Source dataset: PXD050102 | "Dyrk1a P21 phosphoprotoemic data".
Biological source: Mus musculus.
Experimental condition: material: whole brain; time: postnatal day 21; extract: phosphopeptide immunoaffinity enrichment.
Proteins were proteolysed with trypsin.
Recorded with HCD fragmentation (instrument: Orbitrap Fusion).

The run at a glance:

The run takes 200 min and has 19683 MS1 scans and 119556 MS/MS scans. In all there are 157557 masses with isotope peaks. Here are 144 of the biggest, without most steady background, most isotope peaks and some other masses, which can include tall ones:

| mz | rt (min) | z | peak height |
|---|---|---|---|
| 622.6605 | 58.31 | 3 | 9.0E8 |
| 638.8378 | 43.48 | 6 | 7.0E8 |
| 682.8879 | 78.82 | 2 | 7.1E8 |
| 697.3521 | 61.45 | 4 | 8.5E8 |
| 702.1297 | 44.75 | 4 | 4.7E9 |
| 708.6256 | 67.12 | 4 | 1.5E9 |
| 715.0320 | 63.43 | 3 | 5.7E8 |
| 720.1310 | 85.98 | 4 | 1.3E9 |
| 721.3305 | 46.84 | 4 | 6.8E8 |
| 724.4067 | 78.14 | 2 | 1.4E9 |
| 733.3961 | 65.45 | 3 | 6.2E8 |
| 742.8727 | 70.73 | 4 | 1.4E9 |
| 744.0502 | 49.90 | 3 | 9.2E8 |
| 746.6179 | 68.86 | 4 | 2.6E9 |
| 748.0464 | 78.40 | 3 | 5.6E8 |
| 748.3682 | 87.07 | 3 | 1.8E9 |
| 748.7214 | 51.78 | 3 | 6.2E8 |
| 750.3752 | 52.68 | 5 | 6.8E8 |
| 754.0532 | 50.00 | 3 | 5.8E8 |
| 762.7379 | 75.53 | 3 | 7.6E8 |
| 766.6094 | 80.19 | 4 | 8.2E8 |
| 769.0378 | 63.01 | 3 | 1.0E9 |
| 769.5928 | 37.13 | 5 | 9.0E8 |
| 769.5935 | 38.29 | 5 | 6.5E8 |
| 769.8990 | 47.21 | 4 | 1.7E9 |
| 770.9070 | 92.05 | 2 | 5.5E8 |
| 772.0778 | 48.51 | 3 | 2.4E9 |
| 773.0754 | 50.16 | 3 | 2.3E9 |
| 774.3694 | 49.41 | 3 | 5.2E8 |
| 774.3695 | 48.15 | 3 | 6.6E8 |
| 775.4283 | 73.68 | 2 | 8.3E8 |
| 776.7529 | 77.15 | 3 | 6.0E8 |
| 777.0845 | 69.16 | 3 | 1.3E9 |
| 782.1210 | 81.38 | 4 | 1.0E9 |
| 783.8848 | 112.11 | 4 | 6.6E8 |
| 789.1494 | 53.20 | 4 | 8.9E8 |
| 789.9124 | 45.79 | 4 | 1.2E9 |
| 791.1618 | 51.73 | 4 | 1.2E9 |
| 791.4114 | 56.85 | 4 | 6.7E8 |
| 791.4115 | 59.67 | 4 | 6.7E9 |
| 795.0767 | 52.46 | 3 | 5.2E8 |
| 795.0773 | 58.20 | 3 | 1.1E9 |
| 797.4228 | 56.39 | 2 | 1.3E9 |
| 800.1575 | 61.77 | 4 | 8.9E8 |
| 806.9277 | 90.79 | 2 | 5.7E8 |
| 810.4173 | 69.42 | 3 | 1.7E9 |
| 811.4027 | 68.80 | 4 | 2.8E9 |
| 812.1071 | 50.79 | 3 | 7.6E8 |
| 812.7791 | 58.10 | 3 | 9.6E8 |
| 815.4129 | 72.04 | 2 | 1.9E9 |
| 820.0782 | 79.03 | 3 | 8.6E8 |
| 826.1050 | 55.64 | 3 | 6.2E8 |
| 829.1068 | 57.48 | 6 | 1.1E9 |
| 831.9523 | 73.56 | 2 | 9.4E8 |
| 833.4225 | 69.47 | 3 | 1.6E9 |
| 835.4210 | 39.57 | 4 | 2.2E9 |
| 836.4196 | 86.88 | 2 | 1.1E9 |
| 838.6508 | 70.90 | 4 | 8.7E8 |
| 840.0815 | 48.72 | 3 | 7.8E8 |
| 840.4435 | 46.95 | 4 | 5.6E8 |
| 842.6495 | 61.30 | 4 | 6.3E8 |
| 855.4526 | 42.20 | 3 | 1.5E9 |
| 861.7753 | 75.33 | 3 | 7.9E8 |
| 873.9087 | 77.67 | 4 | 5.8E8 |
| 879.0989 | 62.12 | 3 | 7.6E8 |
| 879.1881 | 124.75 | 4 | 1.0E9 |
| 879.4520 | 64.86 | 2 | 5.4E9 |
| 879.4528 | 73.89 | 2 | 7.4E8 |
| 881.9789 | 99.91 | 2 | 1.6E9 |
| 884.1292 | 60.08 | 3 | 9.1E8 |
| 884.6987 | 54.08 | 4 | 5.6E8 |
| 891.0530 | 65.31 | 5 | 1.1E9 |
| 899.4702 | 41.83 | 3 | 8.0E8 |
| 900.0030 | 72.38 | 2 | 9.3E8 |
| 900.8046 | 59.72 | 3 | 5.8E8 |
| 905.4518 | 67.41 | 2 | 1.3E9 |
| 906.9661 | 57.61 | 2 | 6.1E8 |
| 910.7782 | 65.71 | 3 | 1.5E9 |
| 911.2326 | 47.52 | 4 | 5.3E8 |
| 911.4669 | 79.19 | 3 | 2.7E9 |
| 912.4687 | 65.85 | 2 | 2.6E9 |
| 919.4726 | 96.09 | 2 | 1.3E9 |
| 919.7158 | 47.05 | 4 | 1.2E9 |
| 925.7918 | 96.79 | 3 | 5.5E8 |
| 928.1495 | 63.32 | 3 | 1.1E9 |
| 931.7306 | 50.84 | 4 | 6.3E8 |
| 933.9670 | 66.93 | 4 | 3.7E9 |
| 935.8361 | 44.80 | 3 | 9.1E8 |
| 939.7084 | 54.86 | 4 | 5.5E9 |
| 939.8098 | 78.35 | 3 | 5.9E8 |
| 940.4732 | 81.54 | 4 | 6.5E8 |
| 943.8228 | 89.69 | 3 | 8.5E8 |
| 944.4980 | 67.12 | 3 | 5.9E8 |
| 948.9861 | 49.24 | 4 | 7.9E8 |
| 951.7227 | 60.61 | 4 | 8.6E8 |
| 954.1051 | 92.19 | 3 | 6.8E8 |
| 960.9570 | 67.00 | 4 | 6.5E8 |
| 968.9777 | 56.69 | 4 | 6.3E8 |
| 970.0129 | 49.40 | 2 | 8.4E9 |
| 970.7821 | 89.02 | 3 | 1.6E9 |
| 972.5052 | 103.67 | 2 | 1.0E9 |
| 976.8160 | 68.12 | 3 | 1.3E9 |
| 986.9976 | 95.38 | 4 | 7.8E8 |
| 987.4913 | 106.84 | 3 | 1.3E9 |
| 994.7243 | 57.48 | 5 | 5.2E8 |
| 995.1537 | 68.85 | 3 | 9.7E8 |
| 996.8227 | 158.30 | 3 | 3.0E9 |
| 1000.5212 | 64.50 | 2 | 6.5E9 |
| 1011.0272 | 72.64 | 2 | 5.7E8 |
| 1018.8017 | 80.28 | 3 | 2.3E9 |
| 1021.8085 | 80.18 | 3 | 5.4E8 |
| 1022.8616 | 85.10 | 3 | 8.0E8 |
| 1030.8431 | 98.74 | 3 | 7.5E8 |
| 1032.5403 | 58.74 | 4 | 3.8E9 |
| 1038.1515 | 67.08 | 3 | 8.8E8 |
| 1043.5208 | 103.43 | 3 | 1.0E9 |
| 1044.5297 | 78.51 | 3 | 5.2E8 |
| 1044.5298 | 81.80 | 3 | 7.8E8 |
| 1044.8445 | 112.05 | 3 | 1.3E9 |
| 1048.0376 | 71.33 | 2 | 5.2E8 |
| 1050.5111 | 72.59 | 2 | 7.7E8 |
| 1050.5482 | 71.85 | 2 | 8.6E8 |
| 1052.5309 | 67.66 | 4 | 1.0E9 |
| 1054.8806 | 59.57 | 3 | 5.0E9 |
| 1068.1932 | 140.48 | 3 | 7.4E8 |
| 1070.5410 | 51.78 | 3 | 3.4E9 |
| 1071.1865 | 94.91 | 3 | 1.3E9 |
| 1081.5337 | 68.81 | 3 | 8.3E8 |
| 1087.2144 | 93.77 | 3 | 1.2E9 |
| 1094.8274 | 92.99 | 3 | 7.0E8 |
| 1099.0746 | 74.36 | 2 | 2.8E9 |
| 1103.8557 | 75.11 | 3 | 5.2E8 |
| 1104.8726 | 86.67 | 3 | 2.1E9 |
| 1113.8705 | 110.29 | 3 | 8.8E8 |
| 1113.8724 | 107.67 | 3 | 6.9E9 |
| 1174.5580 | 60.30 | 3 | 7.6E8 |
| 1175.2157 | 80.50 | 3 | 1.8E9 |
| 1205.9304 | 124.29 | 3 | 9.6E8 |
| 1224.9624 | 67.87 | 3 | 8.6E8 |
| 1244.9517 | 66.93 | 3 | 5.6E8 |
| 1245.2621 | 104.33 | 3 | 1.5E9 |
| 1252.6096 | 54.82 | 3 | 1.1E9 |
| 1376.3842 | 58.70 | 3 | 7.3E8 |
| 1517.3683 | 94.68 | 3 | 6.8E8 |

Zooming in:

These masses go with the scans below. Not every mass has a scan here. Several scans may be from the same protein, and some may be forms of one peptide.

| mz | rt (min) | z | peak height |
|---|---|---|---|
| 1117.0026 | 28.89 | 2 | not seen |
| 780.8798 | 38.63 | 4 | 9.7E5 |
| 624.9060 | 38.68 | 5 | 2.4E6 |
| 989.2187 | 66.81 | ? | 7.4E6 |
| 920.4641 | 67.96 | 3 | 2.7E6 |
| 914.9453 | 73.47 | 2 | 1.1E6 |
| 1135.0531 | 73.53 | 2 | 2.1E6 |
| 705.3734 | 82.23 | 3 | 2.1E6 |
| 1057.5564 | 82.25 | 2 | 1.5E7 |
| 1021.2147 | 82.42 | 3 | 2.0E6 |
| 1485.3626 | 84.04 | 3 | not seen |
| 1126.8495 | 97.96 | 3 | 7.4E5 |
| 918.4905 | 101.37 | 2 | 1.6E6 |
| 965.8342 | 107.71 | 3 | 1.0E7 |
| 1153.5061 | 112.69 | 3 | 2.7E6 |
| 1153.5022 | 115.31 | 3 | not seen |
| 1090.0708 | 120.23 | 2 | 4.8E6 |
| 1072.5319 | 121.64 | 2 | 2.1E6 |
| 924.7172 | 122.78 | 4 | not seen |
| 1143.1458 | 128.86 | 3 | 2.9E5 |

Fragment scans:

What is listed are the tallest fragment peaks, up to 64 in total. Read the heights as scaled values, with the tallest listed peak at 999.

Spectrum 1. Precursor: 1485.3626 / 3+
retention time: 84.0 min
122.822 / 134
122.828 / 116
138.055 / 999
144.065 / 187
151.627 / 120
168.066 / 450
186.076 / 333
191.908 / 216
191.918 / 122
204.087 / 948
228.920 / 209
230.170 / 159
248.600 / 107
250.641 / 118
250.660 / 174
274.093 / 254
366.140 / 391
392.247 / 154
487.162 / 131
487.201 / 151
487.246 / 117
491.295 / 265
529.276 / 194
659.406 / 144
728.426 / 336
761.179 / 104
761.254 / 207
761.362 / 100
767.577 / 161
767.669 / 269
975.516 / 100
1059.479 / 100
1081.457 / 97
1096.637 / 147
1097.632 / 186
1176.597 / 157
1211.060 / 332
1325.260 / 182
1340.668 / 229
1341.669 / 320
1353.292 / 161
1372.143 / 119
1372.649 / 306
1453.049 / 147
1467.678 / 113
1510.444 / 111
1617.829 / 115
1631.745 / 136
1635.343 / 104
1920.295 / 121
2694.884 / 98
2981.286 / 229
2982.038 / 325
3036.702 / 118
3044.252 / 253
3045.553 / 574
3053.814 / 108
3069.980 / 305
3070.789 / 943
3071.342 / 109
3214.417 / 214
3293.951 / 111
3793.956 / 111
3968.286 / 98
Peak identities: y(4) 529.276, y(12) 1340.668, y(23)++ 1211.060, y(26)++ 1372.143, b(1) 392.247, b(4) 659.406, b(5)-H3PO4 728.426, b(9)-H3PO4 1096.637, b(9)-H2O 1176.597, b(9)-H3PO4 iso1 1097.632, y(12) iso1 1341.669, y(26)++ iso1 1372.649
Call: (tmtpro)-SGPIS(ph)PASIPGSQM(ox)PPQPPGSQSESSSHPALSQSPMPQER as its M+1 isotope (toss-up)
Source protein: AT-rich interactive domain-containing protein 1B (Arid1b, E9Q4N7), if the peptide is right

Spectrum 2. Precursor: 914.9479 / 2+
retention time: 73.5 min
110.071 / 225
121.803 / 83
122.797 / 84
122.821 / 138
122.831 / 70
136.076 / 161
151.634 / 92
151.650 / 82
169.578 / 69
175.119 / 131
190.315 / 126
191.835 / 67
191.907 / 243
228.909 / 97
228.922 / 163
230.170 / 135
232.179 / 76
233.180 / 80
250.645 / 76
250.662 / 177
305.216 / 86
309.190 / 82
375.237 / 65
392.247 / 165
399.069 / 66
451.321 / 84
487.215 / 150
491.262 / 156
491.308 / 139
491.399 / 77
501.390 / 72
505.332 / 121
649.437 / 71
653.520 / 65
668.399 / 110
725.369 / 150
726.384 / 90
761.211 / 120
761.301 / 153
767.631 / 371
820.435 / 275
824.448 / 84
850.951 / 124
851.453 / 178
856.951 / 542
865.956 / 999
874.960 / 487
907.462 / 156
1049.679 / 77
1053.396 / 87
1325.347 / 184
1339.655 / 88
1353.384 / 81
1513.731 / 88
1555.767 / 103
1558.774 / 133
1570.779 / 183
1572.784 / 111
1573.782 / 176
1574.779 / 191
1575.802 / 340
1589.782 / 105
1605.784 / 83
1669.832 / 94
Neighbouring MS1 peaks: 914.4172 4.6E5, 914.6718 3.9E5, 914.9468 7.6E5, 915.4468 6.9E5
Peak identities: y(1) 175.119, y(3) 375.237, y(8) 820.435, y(9) 907.462, b(1) 392.247, b(2) 505.332, b(3) 668.399, y(13)-H3PO4 1339.655, b(5)-H3PO4 824.448, precursor-H3PO4++ 865.956, immonium Y 136.076, intact tag 305.216
Call: (tmtpro)-SLYSS(ph)SPGGAYVTR (toss-up) / (tmtpro)-SLYS(ph)SSPGGAYVTR (long shot) / (tmtpro)-SLYSSS(ph)PGGAYVTR (long shot)
Positional isomers that this scan does not fully resolve.
Source protein: Vimentin (Vim, P20152)

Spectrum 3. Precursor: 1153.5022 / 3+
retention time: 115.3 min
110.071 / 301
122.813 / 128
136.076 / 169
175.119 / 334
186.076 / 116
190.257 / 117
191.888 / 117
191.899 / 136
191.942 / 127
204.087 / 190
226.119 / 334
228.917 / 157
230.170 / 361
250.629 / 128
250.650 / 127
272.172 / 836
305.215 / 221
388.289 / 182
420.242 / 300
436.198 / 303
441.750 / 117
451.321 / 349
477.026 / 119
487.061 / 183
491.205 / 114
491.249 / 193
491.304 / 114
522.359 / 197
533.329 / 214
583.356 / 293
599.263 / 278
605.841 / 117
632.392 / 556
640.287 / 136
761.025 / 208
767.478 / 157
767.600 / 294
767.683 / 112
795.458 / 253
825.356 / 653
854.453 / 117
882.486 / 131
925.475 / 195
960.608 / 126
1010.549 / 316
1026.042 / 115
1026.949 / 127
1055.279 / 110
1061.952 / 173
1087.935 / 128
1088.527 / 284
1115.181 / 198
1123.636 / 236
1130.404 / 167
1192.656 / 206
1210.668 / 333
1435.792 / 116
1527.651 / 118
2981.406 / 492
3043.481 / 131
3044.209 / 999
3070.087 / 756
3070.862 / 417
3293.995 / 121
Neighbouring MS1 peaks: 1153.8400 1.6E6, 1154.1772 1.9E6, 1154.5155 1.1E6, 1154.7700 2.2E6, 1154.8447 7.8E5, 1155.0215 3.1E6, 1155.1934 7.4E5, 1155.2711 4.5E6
Peak identities: y(1) 175.119, y(3) 436.198, y(4) 599.263, y(6) 825.356, b(1) 420.242, b(2) 533.329, b(3) 632.392, b(4) 795.458, b(5) 882.486, b(6) 1010.549, b(7) 1123.636, b(8) 1210.668, b(10) 1435.792, b(13)++ 925.475, y(8)-H3PO4++ 491.205, b(8)-H2O 1192.656, int(PQYHN) 640.287, immonium H 110.071, immonium Y 136.076, intact tag 305.215
Call: (tmtpro)-DLVYSQLSPQYHNLSYS(ph)SS(ph)PEYTC(cam)R (long shot) / (tmtpro)-DLVYSQLSPQYHNLSY(ph)SSS(ph)PEYTC(cam)R (long shot) / (tmtpro)-DLVYSQLSPQYHNLS(ph)YSSS(ph)PEYTC(cam)R (long shot) / (tmtpro)-DLVYSQLSPQYHNLSYSS(ph)S(ph)PEYTC(cam)R (long shot)
Positional isomers that this scan does not fully resolve.
Source protein: Protein ELFN1 (Elfn1, Q8C8T7), if the peptide is right

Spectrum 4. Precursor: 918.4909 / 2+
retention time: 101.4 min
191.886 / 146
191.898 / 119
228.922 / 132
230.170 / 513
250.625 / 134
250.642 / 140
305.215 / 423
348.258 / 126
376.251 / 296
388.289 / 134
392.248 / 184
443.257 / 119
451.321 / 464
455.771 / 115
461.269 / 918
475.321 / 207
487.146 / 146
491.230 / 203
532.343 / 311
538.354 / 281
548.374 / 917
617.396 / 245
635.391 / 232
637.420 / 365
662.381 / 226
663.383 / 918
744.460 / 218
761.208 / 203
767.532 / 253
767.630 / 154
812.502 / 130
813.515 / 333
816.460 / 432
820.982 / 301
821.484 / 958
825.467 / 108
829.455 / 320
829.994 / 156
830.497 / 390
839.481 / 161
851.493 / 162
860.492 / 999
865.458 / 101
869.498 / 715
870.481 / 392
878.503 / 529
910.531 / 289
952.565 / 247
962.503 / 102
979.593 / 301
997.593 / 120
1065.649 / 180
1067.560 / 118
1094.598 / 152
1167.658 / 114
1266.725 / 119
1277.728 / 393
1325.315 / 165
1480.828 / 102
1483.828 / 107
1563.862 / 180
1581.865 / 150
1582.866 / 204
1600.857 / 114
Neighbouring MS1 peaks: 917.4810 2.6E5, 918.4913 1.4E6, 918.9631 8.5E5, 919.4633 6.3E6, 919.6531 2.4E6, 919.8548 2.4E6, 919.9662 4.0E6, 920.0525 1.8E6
Peak identities: y(1) 451.321, y(2) 538.354, y(3) 637.420, y(5) 839.481, y(6) 952.565, y(7) 1065.649, y(9) 1277.728, b(1) 392.248, b(2)-H3PO4 461.269, precursor-H3PO4++ 869.498, intact tag 305.215
Call: (tmtpro)-SS(ph)PDILSDVSK(tmtpro) (near certain)
Source protein: FERM domain-containing protein 7 (Frmd7, A2AD83)

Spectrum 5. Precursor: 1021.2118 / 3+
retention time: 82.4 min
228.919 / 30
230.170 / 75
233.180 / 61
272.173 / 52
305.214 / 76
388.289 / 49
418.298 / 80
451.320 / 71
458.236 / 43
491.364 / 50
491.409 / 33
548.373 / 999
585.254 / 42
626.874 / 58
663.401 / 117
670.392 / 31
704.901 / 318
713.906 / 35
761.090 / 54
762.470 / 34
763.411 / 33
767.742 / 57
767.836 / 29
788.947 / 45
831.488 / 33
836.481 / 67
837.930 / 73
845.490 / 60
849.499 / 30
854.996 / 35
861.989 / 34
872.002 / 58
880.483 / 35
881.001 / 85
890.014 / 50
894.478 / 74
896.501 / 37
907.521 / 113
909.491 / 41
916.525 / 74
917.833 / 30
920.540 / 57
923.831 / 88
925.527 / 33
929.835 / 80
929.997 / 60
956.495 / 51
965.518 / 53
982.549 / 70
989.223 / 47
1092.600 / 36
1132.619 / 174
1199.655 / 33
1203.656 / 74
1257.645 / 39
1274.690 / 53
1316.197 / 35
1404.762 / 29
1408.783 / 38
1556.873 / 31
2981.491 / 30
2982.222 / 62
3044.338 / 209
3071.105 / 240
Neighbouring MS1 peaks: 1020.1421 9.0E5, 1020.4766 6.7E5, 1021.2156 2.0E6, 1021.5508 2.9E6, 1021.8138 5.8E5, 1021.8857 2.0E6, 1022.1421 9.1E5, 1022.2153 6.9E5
Peak identities: y(1) 451.320, y(2) 548.373, y(3) 663.401, y(4) 762.470, y(5) 849.499, y(6) 920.540, y(8) 1132.619, y(9) 1203.656, y(10) 1274.690, b(1) 418.298, b(4) 763.411, b(6)++ 626.874, b(7)++ 670.392, b(10)++ 837.930, b(11)++ 894.478, b(12)++ 929.997, b(13)++ 965.518, b(19)++ 1257.645, y(5)-H2O 831.488, b(8)-H3PO4 1408.783, b(8)-H3PO4++ 704.901, b(10)-H3PO4++ 788.947, b(11)-H3PO4++ 845.490, b(12)-H3PO4++ 881.001, b(13)-H3PO4++ 916.525, int(PDASVD) 585.254, intact tag 305.214
Call: (tmtpro)-IESEGK(tmtpro)SS(ph)PALAAPDASVDPK(tmtpro) (near certain)
Source protein: AT-rich interactive domain-containing protein 1B (Arid1b, E9Q4N7)

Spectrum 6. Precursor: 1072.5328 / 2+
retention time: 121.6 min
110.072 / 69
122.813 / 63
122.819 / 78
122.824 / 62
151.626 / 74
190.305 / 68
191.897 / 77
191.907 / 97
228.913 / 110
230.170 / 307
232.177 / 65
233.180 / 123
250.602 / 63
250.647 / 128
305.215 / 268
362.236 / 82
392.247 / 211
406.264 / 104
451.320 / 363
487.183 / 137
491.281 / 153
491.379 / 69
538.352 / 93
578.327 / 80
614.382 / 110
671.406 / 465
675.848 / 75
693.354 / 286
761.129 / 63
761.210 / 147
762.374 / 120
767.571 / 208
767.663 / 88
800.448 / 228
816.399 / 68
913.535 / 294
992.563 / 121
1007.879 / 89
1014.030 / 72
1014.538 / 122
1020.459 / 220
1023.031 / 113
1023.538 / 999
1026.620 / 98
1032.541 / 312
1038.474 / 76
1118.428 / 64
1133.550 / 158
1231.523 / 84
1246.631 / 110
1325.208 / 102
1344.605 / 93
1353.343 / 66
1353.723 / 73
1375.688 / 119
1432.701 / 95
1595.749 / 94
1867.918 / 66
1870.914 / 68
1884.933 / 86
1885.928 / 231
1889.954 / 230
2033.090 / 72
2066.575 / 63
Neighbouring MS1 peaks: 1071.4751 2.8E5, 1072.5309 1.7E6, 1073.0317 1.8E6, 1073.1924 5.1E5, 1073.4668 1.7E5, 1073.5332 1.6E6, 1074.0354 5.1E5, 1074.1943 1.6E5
Peak identities: y(1) 451.320, y(2) 614.382, y(3) 671.406, y(4) 800.448, y(5) 913.535, y(6) 1026.620, b(1) 392.247, b(2) 578.327, b(3) 693.354, b(6) 1118.428, b(7) 1231.523, b(8) 1344.605, y(9)-H3PO4 1353.723, b(4)-H3PO4 762.374, b(6)-H3PO4 1020.459, b(7)-H3PO4 1133.550, b(8)-H3PO4 1246.631, b(10)-H3PO4 1432.701, b(11)-H3PO4 1595.749, precursor-H3PO4++ 1023.538, intact tag 305.215
Call: (tmtpro)-SWDS(ph)EEILEGYK(tmtpro) (near certain)
Source protein: Asparagine--tRNA ligase, cytoplasmic (Nars1, Q8BP47)

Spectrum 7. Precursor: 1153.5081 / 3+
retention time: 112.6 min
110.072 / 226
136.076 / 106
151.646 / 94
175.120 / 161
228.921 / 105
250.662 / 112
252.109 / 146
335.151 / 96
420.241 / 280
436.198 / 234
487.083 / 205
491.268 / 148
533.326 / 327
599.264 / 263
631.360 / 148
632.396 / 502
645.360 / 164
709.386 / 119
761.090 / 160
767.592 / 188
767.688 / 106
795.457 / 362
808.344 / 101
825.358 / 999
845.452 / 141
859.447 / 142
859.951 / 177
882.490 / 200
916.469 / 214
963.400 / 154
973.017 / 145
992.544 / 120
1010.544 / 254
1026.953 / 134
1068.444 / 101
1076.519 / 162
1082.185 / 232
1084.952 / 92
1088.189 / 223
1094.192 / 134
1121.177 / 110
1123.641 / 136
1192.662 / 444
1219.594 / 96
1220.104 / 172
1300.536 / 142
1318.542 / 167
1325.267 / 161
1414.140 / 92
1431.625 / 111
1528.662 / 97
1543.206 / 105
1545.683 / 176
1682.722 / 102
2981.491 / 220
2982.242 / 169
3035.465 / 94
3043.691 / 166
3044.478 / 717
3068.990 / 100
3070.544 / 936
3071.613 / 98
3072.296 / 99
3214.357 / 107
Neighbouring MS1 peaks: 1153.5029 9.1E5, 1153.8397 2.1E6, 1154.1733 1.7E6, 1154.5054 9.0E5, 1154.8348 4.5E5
Peak identities: y(1) 175.120, y(2) 335.151, y(3) 436.198, y(4) 599.264, y(6) 825.358, y(17)++ 1084.952, b(1) 420.241, b(2) 533.326, b(3) 632.396, b(4) 795.457, b(5) 882.490, b(6) 1010.544, b(7) 1123.641, y(9)-H3PO4 1068.444, y(11)-H3PO4 1318.542, y(12)-H3PO4 1431.625, y(14)-H3PO4 1682.722, b(6)-H2O 992.544, b(8)-H3PO4 1192.662, b(12)-H3PO4++ 859.447, b(13)-H3PO4++ 916.469, b(14)-H3PO4++ 973.017, int(HN) 252.109, immonium H 110.072, immonium Y 136.076, b(12)-H3PO4++ iso1 859.951
Call: (tmtpro)-DLVYSQLS(ph)PQYHNLSYSSS(ph)PEYTC(cam)R (likely) / (tmtpro)-DLVYSQLS(ph)PQYHNLSYS(ph)SSPEYTC(cam)R (long shot) / (tmtpro)-DLVYSQLS(ph)PQYHNLSYSS(ph)SPEYTC(cam)R (long shot)
Positional isomers that this scan does not fully resolve.
Source protein: Protein ELFN1 (Elfn1, Q8C8T7)

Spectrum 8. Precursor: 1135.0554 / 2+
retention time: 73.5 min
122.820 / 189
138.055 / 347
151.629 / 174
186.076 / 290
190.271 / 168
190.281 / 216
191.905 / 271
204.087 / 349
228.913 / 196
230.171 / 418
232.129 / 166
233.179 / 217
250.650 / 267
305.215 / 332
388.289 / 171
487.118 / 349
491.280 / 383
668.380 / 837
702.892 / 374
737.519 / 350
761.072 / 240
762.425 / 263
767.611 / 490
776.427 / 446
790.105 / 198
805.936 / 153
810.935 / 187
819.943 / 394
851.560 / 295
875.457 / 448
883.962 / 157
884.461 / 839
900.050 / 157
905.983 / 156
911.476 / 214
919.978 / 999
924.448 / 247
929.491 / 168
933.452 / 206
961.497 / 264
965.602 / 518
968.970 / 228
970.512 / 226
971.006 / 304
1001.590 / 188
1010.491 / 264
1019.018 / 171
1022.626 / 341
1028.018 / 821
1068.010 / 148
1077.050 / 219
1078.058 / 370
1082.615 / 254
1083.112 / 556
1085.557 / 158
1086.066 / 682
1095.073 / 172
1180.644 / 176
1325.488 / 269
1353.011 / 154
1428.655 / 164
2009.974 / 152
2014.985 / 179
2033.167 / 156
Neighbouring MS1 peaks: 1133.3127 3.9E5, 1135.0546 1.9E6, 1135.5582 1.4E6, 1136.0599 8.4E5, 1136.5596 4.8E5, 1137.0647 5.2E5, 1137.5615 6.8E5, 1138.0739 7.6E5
Peak identities: y(2) 232.129, b(1) 737.519, b(2) 851.560, b(3) 965.602, b(4) 1022.626, b(7)++ 668.380, b(11)++ 933.452, b(12)++ 968.970, b(8)-H3PO4++ 702.892, b(9)-H3PO4++ 776.427, b(10)-H3PO4++ 819.943, b(11)-H3PO4++ 884.461, b(11)-H2O++ 924.448, b(12)-H3PO4++ 919.978, b(13)-H3PO4++ 970.512, b(13)-H2O++ 1010.491, b(14)-NH3++ 1068.010, precursor-H3PO4++ 1086.066, intact tag 305.215, b(13)-H3PO4++ iso1 971.006
Call: (tmtpro)-K(tmtpro)NNGPTDS(ph)FSEATNV (near certain)
Source protein: Neuropeptide Y receptor type 2 (Npy2r, P97295)

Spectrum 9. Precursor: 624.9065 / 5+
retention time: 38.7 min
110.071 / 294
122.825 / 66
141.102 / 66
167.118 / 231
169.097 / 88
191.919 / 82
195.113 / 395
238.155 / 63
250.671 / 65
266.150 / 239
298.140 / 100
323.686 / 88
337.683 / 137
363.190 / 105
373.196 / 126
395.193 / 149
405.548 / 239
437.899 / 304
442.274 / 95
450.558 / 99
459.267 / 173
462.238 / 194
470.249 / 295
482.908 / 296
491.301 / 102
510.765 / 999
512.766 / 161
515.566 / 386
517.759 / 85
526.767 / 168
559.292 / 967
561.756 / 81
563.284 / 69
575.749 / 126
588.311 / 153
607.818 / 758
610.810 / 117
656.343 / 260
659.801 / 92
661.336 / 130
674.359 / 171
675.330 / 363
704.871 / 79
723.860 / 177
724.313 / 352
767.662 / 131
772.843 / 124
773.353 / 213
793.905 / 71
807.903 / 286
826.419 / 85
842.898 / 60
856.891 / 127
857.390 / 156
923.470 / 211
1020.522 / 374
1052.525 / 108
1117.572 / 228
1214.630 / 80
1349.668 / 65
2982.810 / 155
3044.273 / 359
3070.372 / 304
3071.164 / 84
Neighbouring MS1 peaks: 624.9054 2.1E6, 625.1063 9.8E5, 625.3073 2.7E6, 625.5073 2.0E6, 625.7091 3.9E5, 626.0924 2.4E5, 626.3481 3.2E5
Peak identities: y(5) 459.267, y(6) 588.311, y(7)++ 363.190, y(8) 826.419, y(9) 923.470, y(9)++ 462.238, y(10) 1020.522, y(10)++ 510.765, y(11) 1117.572, y(11)++ 559.292, y(11)+++ 373.196, y(12) 1214.630, y(12)++ 607.818, y(12)+++ 405.548, y(13)++ 656.343, y(13)+++ 437.899, y(14)++ 704.871, y(14)+++ 470.249, b(1) 442.274, b(7)++ 575.749, b(9)++ 659.801, b(11)++ 772.843, b(11)+++ 515.566, b(13)++ 856.891, b(3)-H3PO4 674.359, b(3)-H3PO4++ 337.683, b(7)-H3PO4 1052.525, b(7)-H3PO4++ 526.767, b(9)-H3PO4++ 610.810, b(10)-H3PO4 1349.668, b(10)-H3PO4++ 675.330, b(11)-H3PO4++ 723.860, b(13)-H3PO4++ 807.903, int(PA-CO) 141.102, int(PP-CO) 167.118, int(PA) 169.097, int(PP) 195.113, int(PPA) 266.150, int(PAE) 298.140, int(PAEP) 395.193, int(PAEPPA) 563.284, immonium H 110.071, b(13)++ iso1 857.390
Call: (tmtpro)-HS(ph)YPGSHPAEPPAPPPPPPTHEGLGGR (very likely)
Source protein: Protein ELFN1 (Elfn1, Q8C8T7)

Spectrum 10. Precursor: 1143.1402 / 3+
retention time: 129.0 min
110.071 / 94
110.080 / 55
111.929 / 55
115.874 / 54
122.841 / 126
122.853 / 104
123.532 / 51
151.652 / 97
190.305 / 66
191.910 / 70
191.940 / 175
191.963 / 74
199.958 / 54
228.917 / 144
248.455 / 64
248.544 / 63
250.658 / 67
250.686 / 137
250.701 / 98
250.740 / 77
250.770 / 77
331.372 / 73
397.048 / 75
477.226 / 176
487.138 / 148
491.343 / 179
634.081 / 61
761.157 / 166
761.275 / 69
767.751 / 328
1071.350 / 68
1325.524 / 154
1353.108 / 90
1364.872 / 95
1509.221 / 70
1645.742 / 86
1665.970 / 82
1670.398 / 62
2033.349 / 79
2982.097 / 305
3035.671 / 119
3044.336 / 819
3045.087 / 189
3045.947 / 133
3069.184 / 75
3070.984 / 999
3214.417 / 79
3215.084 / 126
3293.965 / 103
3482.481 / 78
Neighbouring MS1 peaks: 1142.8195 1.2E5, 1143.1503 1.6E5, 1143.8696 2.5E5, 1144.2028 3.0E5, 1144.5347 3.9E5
Peak identities: none
Call: none found

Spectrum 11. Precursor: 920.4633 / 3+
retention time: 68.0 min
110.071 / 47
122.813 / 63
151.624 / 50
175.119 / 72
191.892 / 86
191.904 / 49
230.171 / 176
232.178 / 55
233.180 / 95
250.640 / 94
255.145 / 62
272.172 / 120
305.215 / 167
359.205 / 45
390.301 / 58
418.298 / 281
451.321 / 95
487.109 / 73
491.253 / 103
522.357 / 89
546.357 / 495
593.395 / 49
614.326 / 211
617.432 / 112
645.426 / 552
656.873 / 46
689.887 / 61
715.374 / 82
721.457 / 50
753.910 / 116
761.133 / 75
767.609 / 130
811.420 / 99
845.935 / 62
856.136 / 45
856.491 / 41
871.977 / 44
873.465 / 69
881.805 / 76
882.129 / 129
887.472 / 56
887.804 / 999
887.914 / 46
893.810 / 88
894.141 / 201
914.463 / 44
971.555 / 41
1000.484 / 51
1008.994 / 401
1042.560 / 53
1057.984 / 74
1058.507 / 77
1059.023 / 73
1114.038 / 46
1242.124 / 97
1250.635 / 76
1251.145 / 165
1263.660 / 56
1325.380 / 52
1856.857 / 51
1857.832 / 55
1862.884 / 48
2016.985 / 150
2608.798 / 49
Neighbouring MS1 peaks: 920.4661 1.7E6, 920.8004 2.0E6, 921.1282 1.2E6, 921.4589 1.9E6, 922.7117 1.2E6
Peak identities: y(1) 175.119, y(2) 272.172, y(3) 359.205, y(6) 614.326, y(7) 715.374, y(11)++ 753.910, y(12)++ 811.420, y(17)++ 1057.984, b(1) 418.298, b(2) 546.357, b(3) 645.426, b(7) 971.555, y(2)-NH3 255.145, y(13)-H3PO4++ 845.935, y(17)-H3PO4 2016.985, y(17)-H3PO4++ 1008.994, a(1) 390.301, a(3) 617.432, precursor-H3PO4+++ 887.804, precursor-H2O+++ 914.463, intact tag 305.215
Call: (tmtpro)-LQVPGGDS(ph)DEETK(tmtpro)TPSASPR (near certain)
Source protein: Obscurin (Obscn, A2AAJ9)

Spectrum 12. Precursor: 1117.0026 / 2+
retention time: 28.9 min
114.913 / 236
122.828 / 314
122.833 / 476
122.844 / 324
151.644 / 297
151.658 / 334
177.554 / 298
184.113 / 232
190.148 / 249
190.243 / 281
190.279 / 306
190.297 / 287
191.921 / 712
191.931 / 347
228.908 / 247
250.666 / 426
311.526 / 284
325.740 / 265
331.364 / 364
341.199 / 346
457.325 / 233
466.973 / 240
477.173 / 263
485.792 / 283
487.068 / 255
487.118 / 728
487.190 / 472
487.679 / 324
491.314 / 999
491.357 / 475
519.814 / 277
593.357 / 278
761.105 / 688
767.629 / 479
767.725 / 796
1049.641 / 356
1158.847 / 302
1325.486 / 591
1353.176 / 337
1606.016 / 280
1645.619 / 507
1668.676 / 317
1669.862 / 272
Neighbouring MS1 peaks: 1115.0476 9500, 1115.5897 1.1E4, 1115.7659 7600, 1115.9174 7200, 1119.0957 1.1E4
Peak identities: none
Call: unknown

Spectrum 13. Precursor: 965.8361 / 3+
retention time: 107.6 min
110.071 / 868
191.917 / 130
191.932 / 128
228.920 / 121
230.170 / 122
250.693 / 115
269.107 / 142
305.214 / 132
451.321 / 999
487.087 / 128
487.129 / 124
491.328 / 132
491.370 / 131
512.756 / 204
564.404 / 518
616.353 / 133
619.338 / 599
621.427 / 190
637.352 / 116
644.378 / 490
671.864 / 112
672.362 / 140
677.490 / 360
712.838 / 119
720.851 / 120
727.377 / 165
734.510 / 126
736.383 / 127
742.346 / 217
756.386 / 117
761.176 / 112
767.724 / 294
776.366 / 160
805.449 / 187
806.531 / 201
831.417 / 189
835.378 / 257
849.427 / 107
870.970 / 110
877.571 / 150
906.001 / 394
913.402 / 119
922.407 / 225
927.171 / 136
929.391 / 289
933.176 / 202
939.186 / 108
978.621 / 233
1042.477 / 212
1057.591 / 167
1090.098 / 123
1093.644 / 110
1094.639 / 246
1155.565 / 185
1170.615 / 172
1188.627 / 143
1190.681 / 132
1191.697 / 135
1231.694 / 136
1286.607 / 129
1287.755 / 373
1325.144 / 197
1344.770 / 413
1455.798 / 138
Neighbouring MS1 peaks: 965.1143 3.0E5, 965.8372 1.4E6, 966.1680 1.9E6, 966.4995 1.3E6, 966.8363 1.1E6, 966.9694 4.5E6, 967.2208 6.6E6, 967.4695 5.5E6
Peak identities: y(1) 451.321, y(2) 564.404, y(3) 677.490, y(4) 806.531, y(5) 877.571, y(6) 978.621, y(7) 1093.644, y(9) 1287.755, y(9)++ 644.378, y(10) 1344.770, y(12)++ 805.449, y(13)++ 870.970, y(17)++ 1090.098, b(6) 929.391, b(7) 1042.477, b(8) 1155.565, b(9) 1286.607, b(11)++ 776.366, y(11)-NH3 1455.798, b(4)-H3PO4 619.338, b(6)-H3PO4 831.417, b(8)-H3PO4 1057.591, b(9)-H3PO4 1188.627, b(11)-H3PO4++ 727.377, precursor-H3PO4+++ 933.176, int(MH) 269.107, immonium H 110.071, intact tag 305.214
Call: (tmtpro)-GSTS(ph)PDLLMHQGPPDTAEIIK(tmtpro) (likely) / (tmtpro)-GST(ph)SPDLLMHQGPPDTAEIIK(tmtpro) (long shot) / (tmtpro)-GS(ph)TSPDLLMHQGPPDTAEIIK(tmtpro) (long shot)
Positional isomers that this scan does not fully resolve.
Source protein: Alpha-ketoglutarate dehydrogenase component 4 (Kgd4, Q9CQX8)

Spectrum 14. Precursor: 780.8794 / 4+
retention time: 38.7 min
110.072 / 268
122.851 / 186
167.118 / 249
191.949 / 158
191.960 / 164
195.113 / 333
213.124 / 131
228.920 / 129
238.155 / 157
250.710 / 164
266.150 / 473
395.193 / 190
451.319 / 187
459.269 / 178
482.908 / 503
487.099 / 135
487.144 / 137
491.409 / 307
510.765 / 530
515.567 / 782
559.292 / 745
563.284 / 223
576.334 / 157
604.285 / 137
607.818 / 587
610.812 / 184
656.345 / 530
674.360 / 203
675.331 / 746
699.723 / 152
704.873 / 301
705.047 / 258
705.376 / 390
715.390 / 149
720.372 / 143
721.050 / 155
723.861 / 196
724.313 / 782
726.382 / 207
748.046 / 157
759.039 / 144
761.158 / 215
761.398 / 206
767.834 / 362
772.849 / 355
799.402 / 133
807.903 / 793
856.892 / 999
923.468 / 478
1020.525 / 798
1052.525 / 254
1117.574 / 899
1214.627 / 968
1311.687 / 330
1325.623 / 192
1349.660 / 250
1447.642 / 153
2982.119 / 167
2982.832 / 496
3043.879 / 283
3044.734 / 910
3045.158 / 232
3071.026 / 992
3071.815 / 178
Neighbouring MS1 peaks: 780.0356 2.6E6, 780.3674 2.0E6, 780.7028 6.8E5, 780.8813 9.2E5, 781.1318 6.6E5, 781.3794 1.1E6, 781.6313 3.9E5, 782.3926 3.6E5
The same neutral mass as scan 9, at another charge and at about the same time. The peaks in common include that scan's y(10), y(10)++, y(11), y(11)++, y(12), y(12)++, y(13)++ and y(14)++.
Peak identities: y(5) 459.269, y(9) 923.468, y(10) 1020.525, y(10)++ 510.765, y(11) 1117.574, y(11)++ 559.292, y(12) 1214.627, y(12)++ 607.818, y(13) 1311.687, y(13)++ 656.345, y(14)++ 704.873, b(10) 1447.642, b(10)++ 724.313, b(11)++ 772.849, b(11)+++ 515.567, b(13)++ 856.892, b(3)-H3PO4 674.360, b(7)-H3PO4 1052.525, b(9)-H3PO4++ 610.812, b(10)-H3PO4 1349.660, b(10)-H3PO4++ 675.331, b(11)-H3PO4++ 723.861, b(13)-H3PO4++ 807.903, int(PP-CO) 167.118, int(PP) 195.113, int(PPA) 266.150, int(PAEP) 395.193, int(PAEPPA) 563.284, immonium H 110.072, y(14)++ iso1 705.376
Call: (tmtpro)-HS(ph)YPGSHPAEPPAPPPPPPTHEGLGGR (likely) / (tmtpro)-HSYPGS(ph)HPAEPPAPPPPPPTHEGLGGR (long shot)
Positional isomers that this scan does not fully resolve.
Source protein: Protein ELFN1 (Elfn1, Q8C8T7)

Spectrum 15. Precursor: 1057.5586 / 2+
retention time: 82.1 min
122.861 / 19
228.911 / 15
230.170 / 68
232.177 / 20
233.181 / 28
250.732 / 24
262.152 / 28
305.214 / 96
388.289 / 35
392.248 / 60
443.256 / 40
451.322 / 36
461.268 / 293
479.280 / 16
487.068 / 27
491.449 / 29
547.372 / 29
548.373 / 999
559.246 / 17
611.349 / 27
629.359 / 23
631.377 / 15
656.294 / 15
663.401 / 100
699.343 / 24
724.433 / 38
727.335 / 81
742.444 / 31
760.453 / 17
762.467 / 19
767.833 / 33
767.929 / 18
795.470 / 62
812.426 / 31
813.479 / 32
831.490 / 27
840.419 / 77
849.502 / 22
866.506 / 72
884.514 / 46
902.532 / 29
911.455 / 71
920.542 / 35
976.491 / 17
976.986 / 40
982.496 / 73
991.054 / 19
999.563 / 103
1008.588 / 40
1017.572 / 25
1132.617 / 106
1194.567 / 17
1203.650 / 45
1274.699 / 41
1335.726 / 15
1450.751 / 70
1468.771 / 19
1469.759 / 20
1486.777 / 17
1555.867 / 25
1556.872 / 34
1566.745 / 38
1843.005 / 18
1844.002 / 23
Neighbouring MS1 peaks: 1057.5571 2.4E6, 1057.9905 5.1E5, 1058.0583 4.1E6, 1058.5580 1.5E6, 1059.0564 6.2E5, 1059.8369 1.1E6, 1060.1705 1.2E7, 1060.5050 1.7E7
Relative to scan 5, this peptide measures about 947.51 Da lighter. Shared peaks include scan 5's y(2), y(3), y(4), y(5), y(6), y(8), y(9) and y(10).
Peak identities: y(1) 451.322, y(2) 548.373, y(3) 663.401, y(4) 762.467, y(5) 849.502, y(6) 920.542, y(8) 1132.617, y(9) 1203.650, y(10) 1274.699, y(13) 1555.867, b(1) 392.248, b(2) 559.246, b(3) 656.294, b(4) 727.335, b(5) 840.419, b(6) 911.455, b(7) 982.496, b(9) 1194.567, b(13) 1566.745, y(5)-H2O 831.490, y(6)-H2O 902.532, b(2)-H3PO4 461.268, b(4)-H3PO4 629.359, b(5)-H3PO4 742.444, b(6)-H3PO4 813.479, b(7)-H3PO4 884.514, b(13)-H3PO4 1468.771, a(4) 699.343, a(5) 812.426, intact tag 305.214, y(13) iso1 1556.872
Call: (tmtpro)-SS(ph)PALAAPDASVDPK(tmtpro) (near certain)
Source protein: AT-rich interactive domain-containing protein 1B (Arid1b, E9Q4N7)

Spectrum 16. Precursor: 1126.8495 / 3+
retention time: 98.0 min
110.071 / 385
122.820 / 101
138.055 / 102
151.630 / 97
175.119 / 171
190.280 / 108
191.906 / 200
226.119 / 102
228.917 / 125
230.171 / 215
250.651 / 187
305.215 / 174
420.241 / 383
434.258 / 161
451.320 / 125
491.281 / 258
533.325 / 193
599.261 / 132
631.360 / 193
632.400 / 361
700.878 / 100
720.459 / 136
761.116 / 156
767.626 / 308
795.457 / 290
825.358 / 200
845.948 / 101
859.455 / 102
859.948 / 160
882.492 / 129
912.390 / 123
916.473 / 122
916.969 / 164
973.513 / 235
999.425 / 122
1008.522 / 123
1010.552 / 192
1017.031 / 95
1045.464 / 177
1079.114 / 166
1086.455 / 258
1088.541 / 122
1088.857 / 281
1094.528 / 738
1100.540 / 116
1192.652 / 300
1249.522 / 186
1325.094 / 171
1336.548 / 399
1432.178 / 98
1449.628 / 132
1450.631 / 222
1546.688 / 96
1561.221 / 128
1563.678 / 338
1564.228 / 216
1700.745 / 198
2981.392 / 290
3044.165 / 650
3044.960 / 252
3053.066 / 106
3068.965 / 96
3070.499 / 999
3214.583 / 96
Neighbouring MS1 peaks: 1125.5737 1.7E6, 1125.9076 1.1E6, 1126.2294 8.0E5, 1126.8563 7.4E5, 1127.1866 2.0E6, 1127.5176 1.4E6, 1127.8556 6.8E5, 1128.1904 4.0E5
Peak identities: y(1) 175.119, y(4) 599.261, y(6) 825.358, y(7) 912.390, y(8) 999.425, y(9) 1086.455, y(10) 1249.522, y(11) 1336.548, y(12) 1449.628, y(13) 1563.678, y(14) 1700.745, b(1) 420.241, b(2) 533.325, b(3) 632.400, b(4) 795.457, b(5) 882.492, b(6) 1010.552, y(22)-H3PO4++ 1325.094, b(8)-H3PO4 1192.652, b(12)-H3PO4++ 859.455, b(13)-H3PO4++ 916.473, immonium H 110.071, intact tag 305.215, b(13)-H3PO4++ iso1 916.969, y(12) iso1 1450.631
Call: (tmtpro)-DLVYSQLS(ph)PQYHNLSYSSSPEYTC(cam)R (near certain)
Source protein: Protein ELFN1 (Elfn1, Q8C8T7)

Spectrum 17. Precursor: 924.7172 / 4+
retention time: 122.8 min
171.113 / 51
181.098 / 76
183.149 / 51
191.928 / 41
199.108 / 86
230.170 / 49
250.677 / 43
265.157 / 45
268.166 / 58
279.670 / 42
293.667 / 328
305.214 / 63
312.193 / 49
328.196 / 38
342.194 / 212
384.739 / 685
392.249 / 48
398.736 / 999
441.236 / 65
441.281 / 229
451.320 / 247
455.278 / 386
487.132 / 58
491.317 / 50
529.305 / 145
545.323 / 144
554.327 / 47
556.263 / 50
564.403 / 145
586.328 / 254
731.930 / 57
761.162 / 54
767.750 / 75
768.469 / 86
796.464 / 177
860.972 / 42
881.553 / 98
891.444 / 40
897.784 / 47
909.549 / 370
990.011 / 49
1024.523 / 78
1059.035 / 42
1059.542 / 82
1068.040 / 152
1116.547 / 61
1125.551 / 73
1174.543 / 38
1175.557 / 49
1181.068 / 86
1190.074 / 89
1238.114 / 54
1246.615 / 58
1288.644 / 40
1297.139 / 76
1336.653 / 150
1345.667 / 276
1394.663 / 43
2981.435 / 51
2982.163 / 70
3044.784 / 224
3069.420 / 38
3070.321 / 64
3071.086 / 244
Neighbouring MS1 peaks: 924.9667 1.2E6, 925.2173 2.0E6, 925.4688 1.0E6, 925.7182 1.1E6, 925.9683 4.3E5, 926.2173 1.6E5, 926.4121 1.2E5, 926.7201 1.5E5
Peak identities: b(1) 392.249, b(2) 491.317, b(7) 1024.523, y(8)-H2O 891.444, intact tag 305.214
Call: (tmtpro)-SVLGDTM(ox)LT(ph)LVAVDTFADVNLNPTSVVDFLE (long shot) / (tmtpro)-SVLGDTM(ox)LTLVAVDT(ph)FADVNLNPTSVVDFLE (long shot)
Positional isomers that this scan does not fully resolve.
Source protein: Uncharacterized protein (Q8C510), if the peptide is right

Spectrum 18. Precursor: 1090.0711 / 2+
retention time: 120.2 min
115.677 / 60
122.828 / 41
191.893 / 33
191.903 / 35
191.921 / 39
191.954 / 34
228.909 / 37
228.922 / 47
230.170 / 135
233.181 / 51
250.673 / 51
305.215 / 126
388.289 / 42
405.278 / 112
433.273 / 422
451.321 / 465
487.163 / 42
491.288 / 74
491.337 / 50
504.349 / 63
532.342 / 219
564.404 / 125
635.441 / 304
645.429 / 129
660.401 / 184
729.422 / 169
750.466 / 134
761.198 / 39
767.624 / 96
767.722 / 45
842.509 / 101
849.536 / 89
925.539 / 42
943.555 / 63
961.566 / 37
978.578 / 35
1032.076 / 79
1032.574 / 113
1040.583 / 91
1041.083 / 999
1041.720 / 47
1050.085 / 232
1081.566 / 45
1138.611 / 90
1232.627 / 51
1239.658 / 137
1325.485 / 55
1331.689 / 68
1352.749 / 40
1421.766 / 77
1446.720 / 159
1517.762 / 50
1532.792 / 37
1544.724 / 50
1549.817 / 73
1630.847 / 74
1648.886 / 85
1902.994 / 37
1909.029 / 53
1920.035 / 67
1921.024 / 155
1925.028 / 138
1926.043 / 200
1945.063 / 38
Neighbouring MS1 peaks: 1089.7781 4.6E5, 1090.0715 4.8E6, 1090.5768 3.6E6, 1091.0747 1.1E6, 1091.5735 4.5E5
Peak identities: y(1) 451.321, y(2) 564.404, y(3) 635.441, y(4) 750.466, y(5) 849.536, y(6) 978.578, y(7) 1138.611, y(8) 1239.658, y(9) 1352.749, b(1) 433.273, b(2) 532.342, b(3) 660.401, y(10)-H3PO4 1421.766, y(11)-H3PO4 1549.817, y(12)-H3PO4 1648.886, b(4)-H3PO4 729.422, b(5)-H3PO4 842.509, b(6)-H3PO4 943.555, b(8)-H3PO4 1232.627, b(9)-H3PO4 1331.689, b(10)-H3PO4 1446.720, b(11)-H3PO4 1517.762, b(12)-H3PO4 1630.847, a(1) 405.278, a(2) 504.349, precursor-H3PO4++ 1041.083, precursor-NH3++ 1081.566, intact tag 305.215
Call: (tmtpro)-QVQS(ph)LTC(cam)EVDALK(tmtpro) (near certain)
Source protein: Vimentin (Vim, P20152)

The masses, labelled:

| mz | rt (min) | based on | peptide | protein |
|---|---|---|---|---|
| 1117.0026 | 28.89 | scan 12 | unlabelled | - |
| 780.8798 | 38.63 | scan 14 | (tmtpro)-HS(ph)YPGSHPAEPPAPPPPPPTHEGLGGR (site uncertain) | Elfn1 |
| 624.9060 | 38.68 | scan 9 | (tmtpro)-HS(ph)YPGSHPAEPPAPPPPPPTHEGLGGR | Elfn1 |
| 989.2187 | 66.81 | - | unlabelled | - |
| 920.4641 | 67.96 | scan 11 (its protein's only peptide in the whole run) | (tmtpro)-LQVPGGDS(ph)DEETK(tmtpro)TPSASPR | Obscn (rests on one peptide) |
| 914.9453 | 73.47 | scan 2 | (tmtpro)-SLYSS(ph)SPGGAYVTR (site uncertain) | Vim |
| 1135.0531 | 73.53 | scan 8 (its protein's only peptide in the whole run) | (tmtpro)-K(tmtpro)NNGPTDS(ph)FSEATNV | Npy2r (rests on one peptide) |
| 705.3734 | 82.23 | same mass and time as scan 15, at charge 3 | (tmtpro)-SS(ph)PALAAPDASVDPK(tmtpro) | Arid1b |
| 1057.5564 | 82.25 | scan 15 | (tmtpro)-SS(ph)PALAAPDASVDPK(tmtpro) | Arid1b |
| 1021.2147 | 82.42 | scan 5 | (tmtpro)-IESEGK(tmtpro)SS(ph)PALAAPDASVDPK(tmtpro) | Arid1b |
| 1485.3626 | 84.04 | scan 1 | (tmtpro)-SGPIS(ph)PASIPGSQM(ox)PPQPPGSQSESSSHPALSQSPMPQER as its M+1 isotope (uncertain) | Arid1b, if the peptide is right |
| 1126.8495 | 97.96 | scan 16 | (tmtpro)-DLVYSQLS(ph)PQYHNLSYSSSPEYTC(cam)R | Elfn1 |
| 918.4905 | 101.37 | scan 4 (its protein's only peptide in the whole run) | (tmtpro)-SS(ph)PDILSDVSK(tmtpro) | Frmd7 (rests on one peptide) |
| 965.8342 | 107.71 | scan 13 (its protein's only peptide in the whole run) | (tmtpro)-GSTS(ph)PDLLMHQGPPDTAEIIK(tmtpro) (site uncertain) | Kgd4 (rests on one peptide) |
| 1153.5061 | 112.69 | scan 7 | (tmtpro)-DLVYSQLS(ph)PQYHNLSYSSS(ph)PEYTC(cam)R (site uncertain) | Elfn1 |
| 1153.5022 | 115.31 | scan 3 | (tmtpro)-DLVYSQLSPQYHNLSYS(ph)SS(ph)PEYTC(cam)R (only a guess) | Elfn1, if the peptide is right |
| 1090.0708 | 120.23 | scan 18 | (tmtpro)-QVQS(ph)LTC(cam)EVDALK(tmtpro) | Vim |
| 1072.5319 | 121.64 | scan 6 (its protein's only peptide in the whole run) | (tmtpro)-SWDS(ph)EEILEGYK(tmtpro) | Nars1 (rests on one peptide) |
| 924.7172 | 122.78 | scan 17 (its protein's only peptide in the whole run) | (tmtpro)-SVLGDTM(ox)LT(ph)LVAVDTFADVNLNPTSVVDFLE (only a guess) | Uncharacterized protein (Q8C510), if the peptide is right (rests on one peptide) |
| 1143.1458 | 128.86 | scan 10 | unlabelled | - |

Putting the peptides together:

- Scans 2 and 18: 2 peptides of Vimentin (Vim, P20152). These scans cover residues 51-64 and 322-334 of its 466 residues.
- Scans 5 and 15: 2 peptides of AT-rich interactive domain-containing protein 1B (Arid1b, E9Q4N7). These scans cover residues 1812-1832 of its 2306 residues. Scan 1 may belong here too.
- Scans 7, 9, 14 and 16: 2 peptides of Protein ELFN1 (Elfn1, Q8C8T7). These scans cover residues 706-732 and 747-771 of its 828 residues. Scan 3 may belong here too.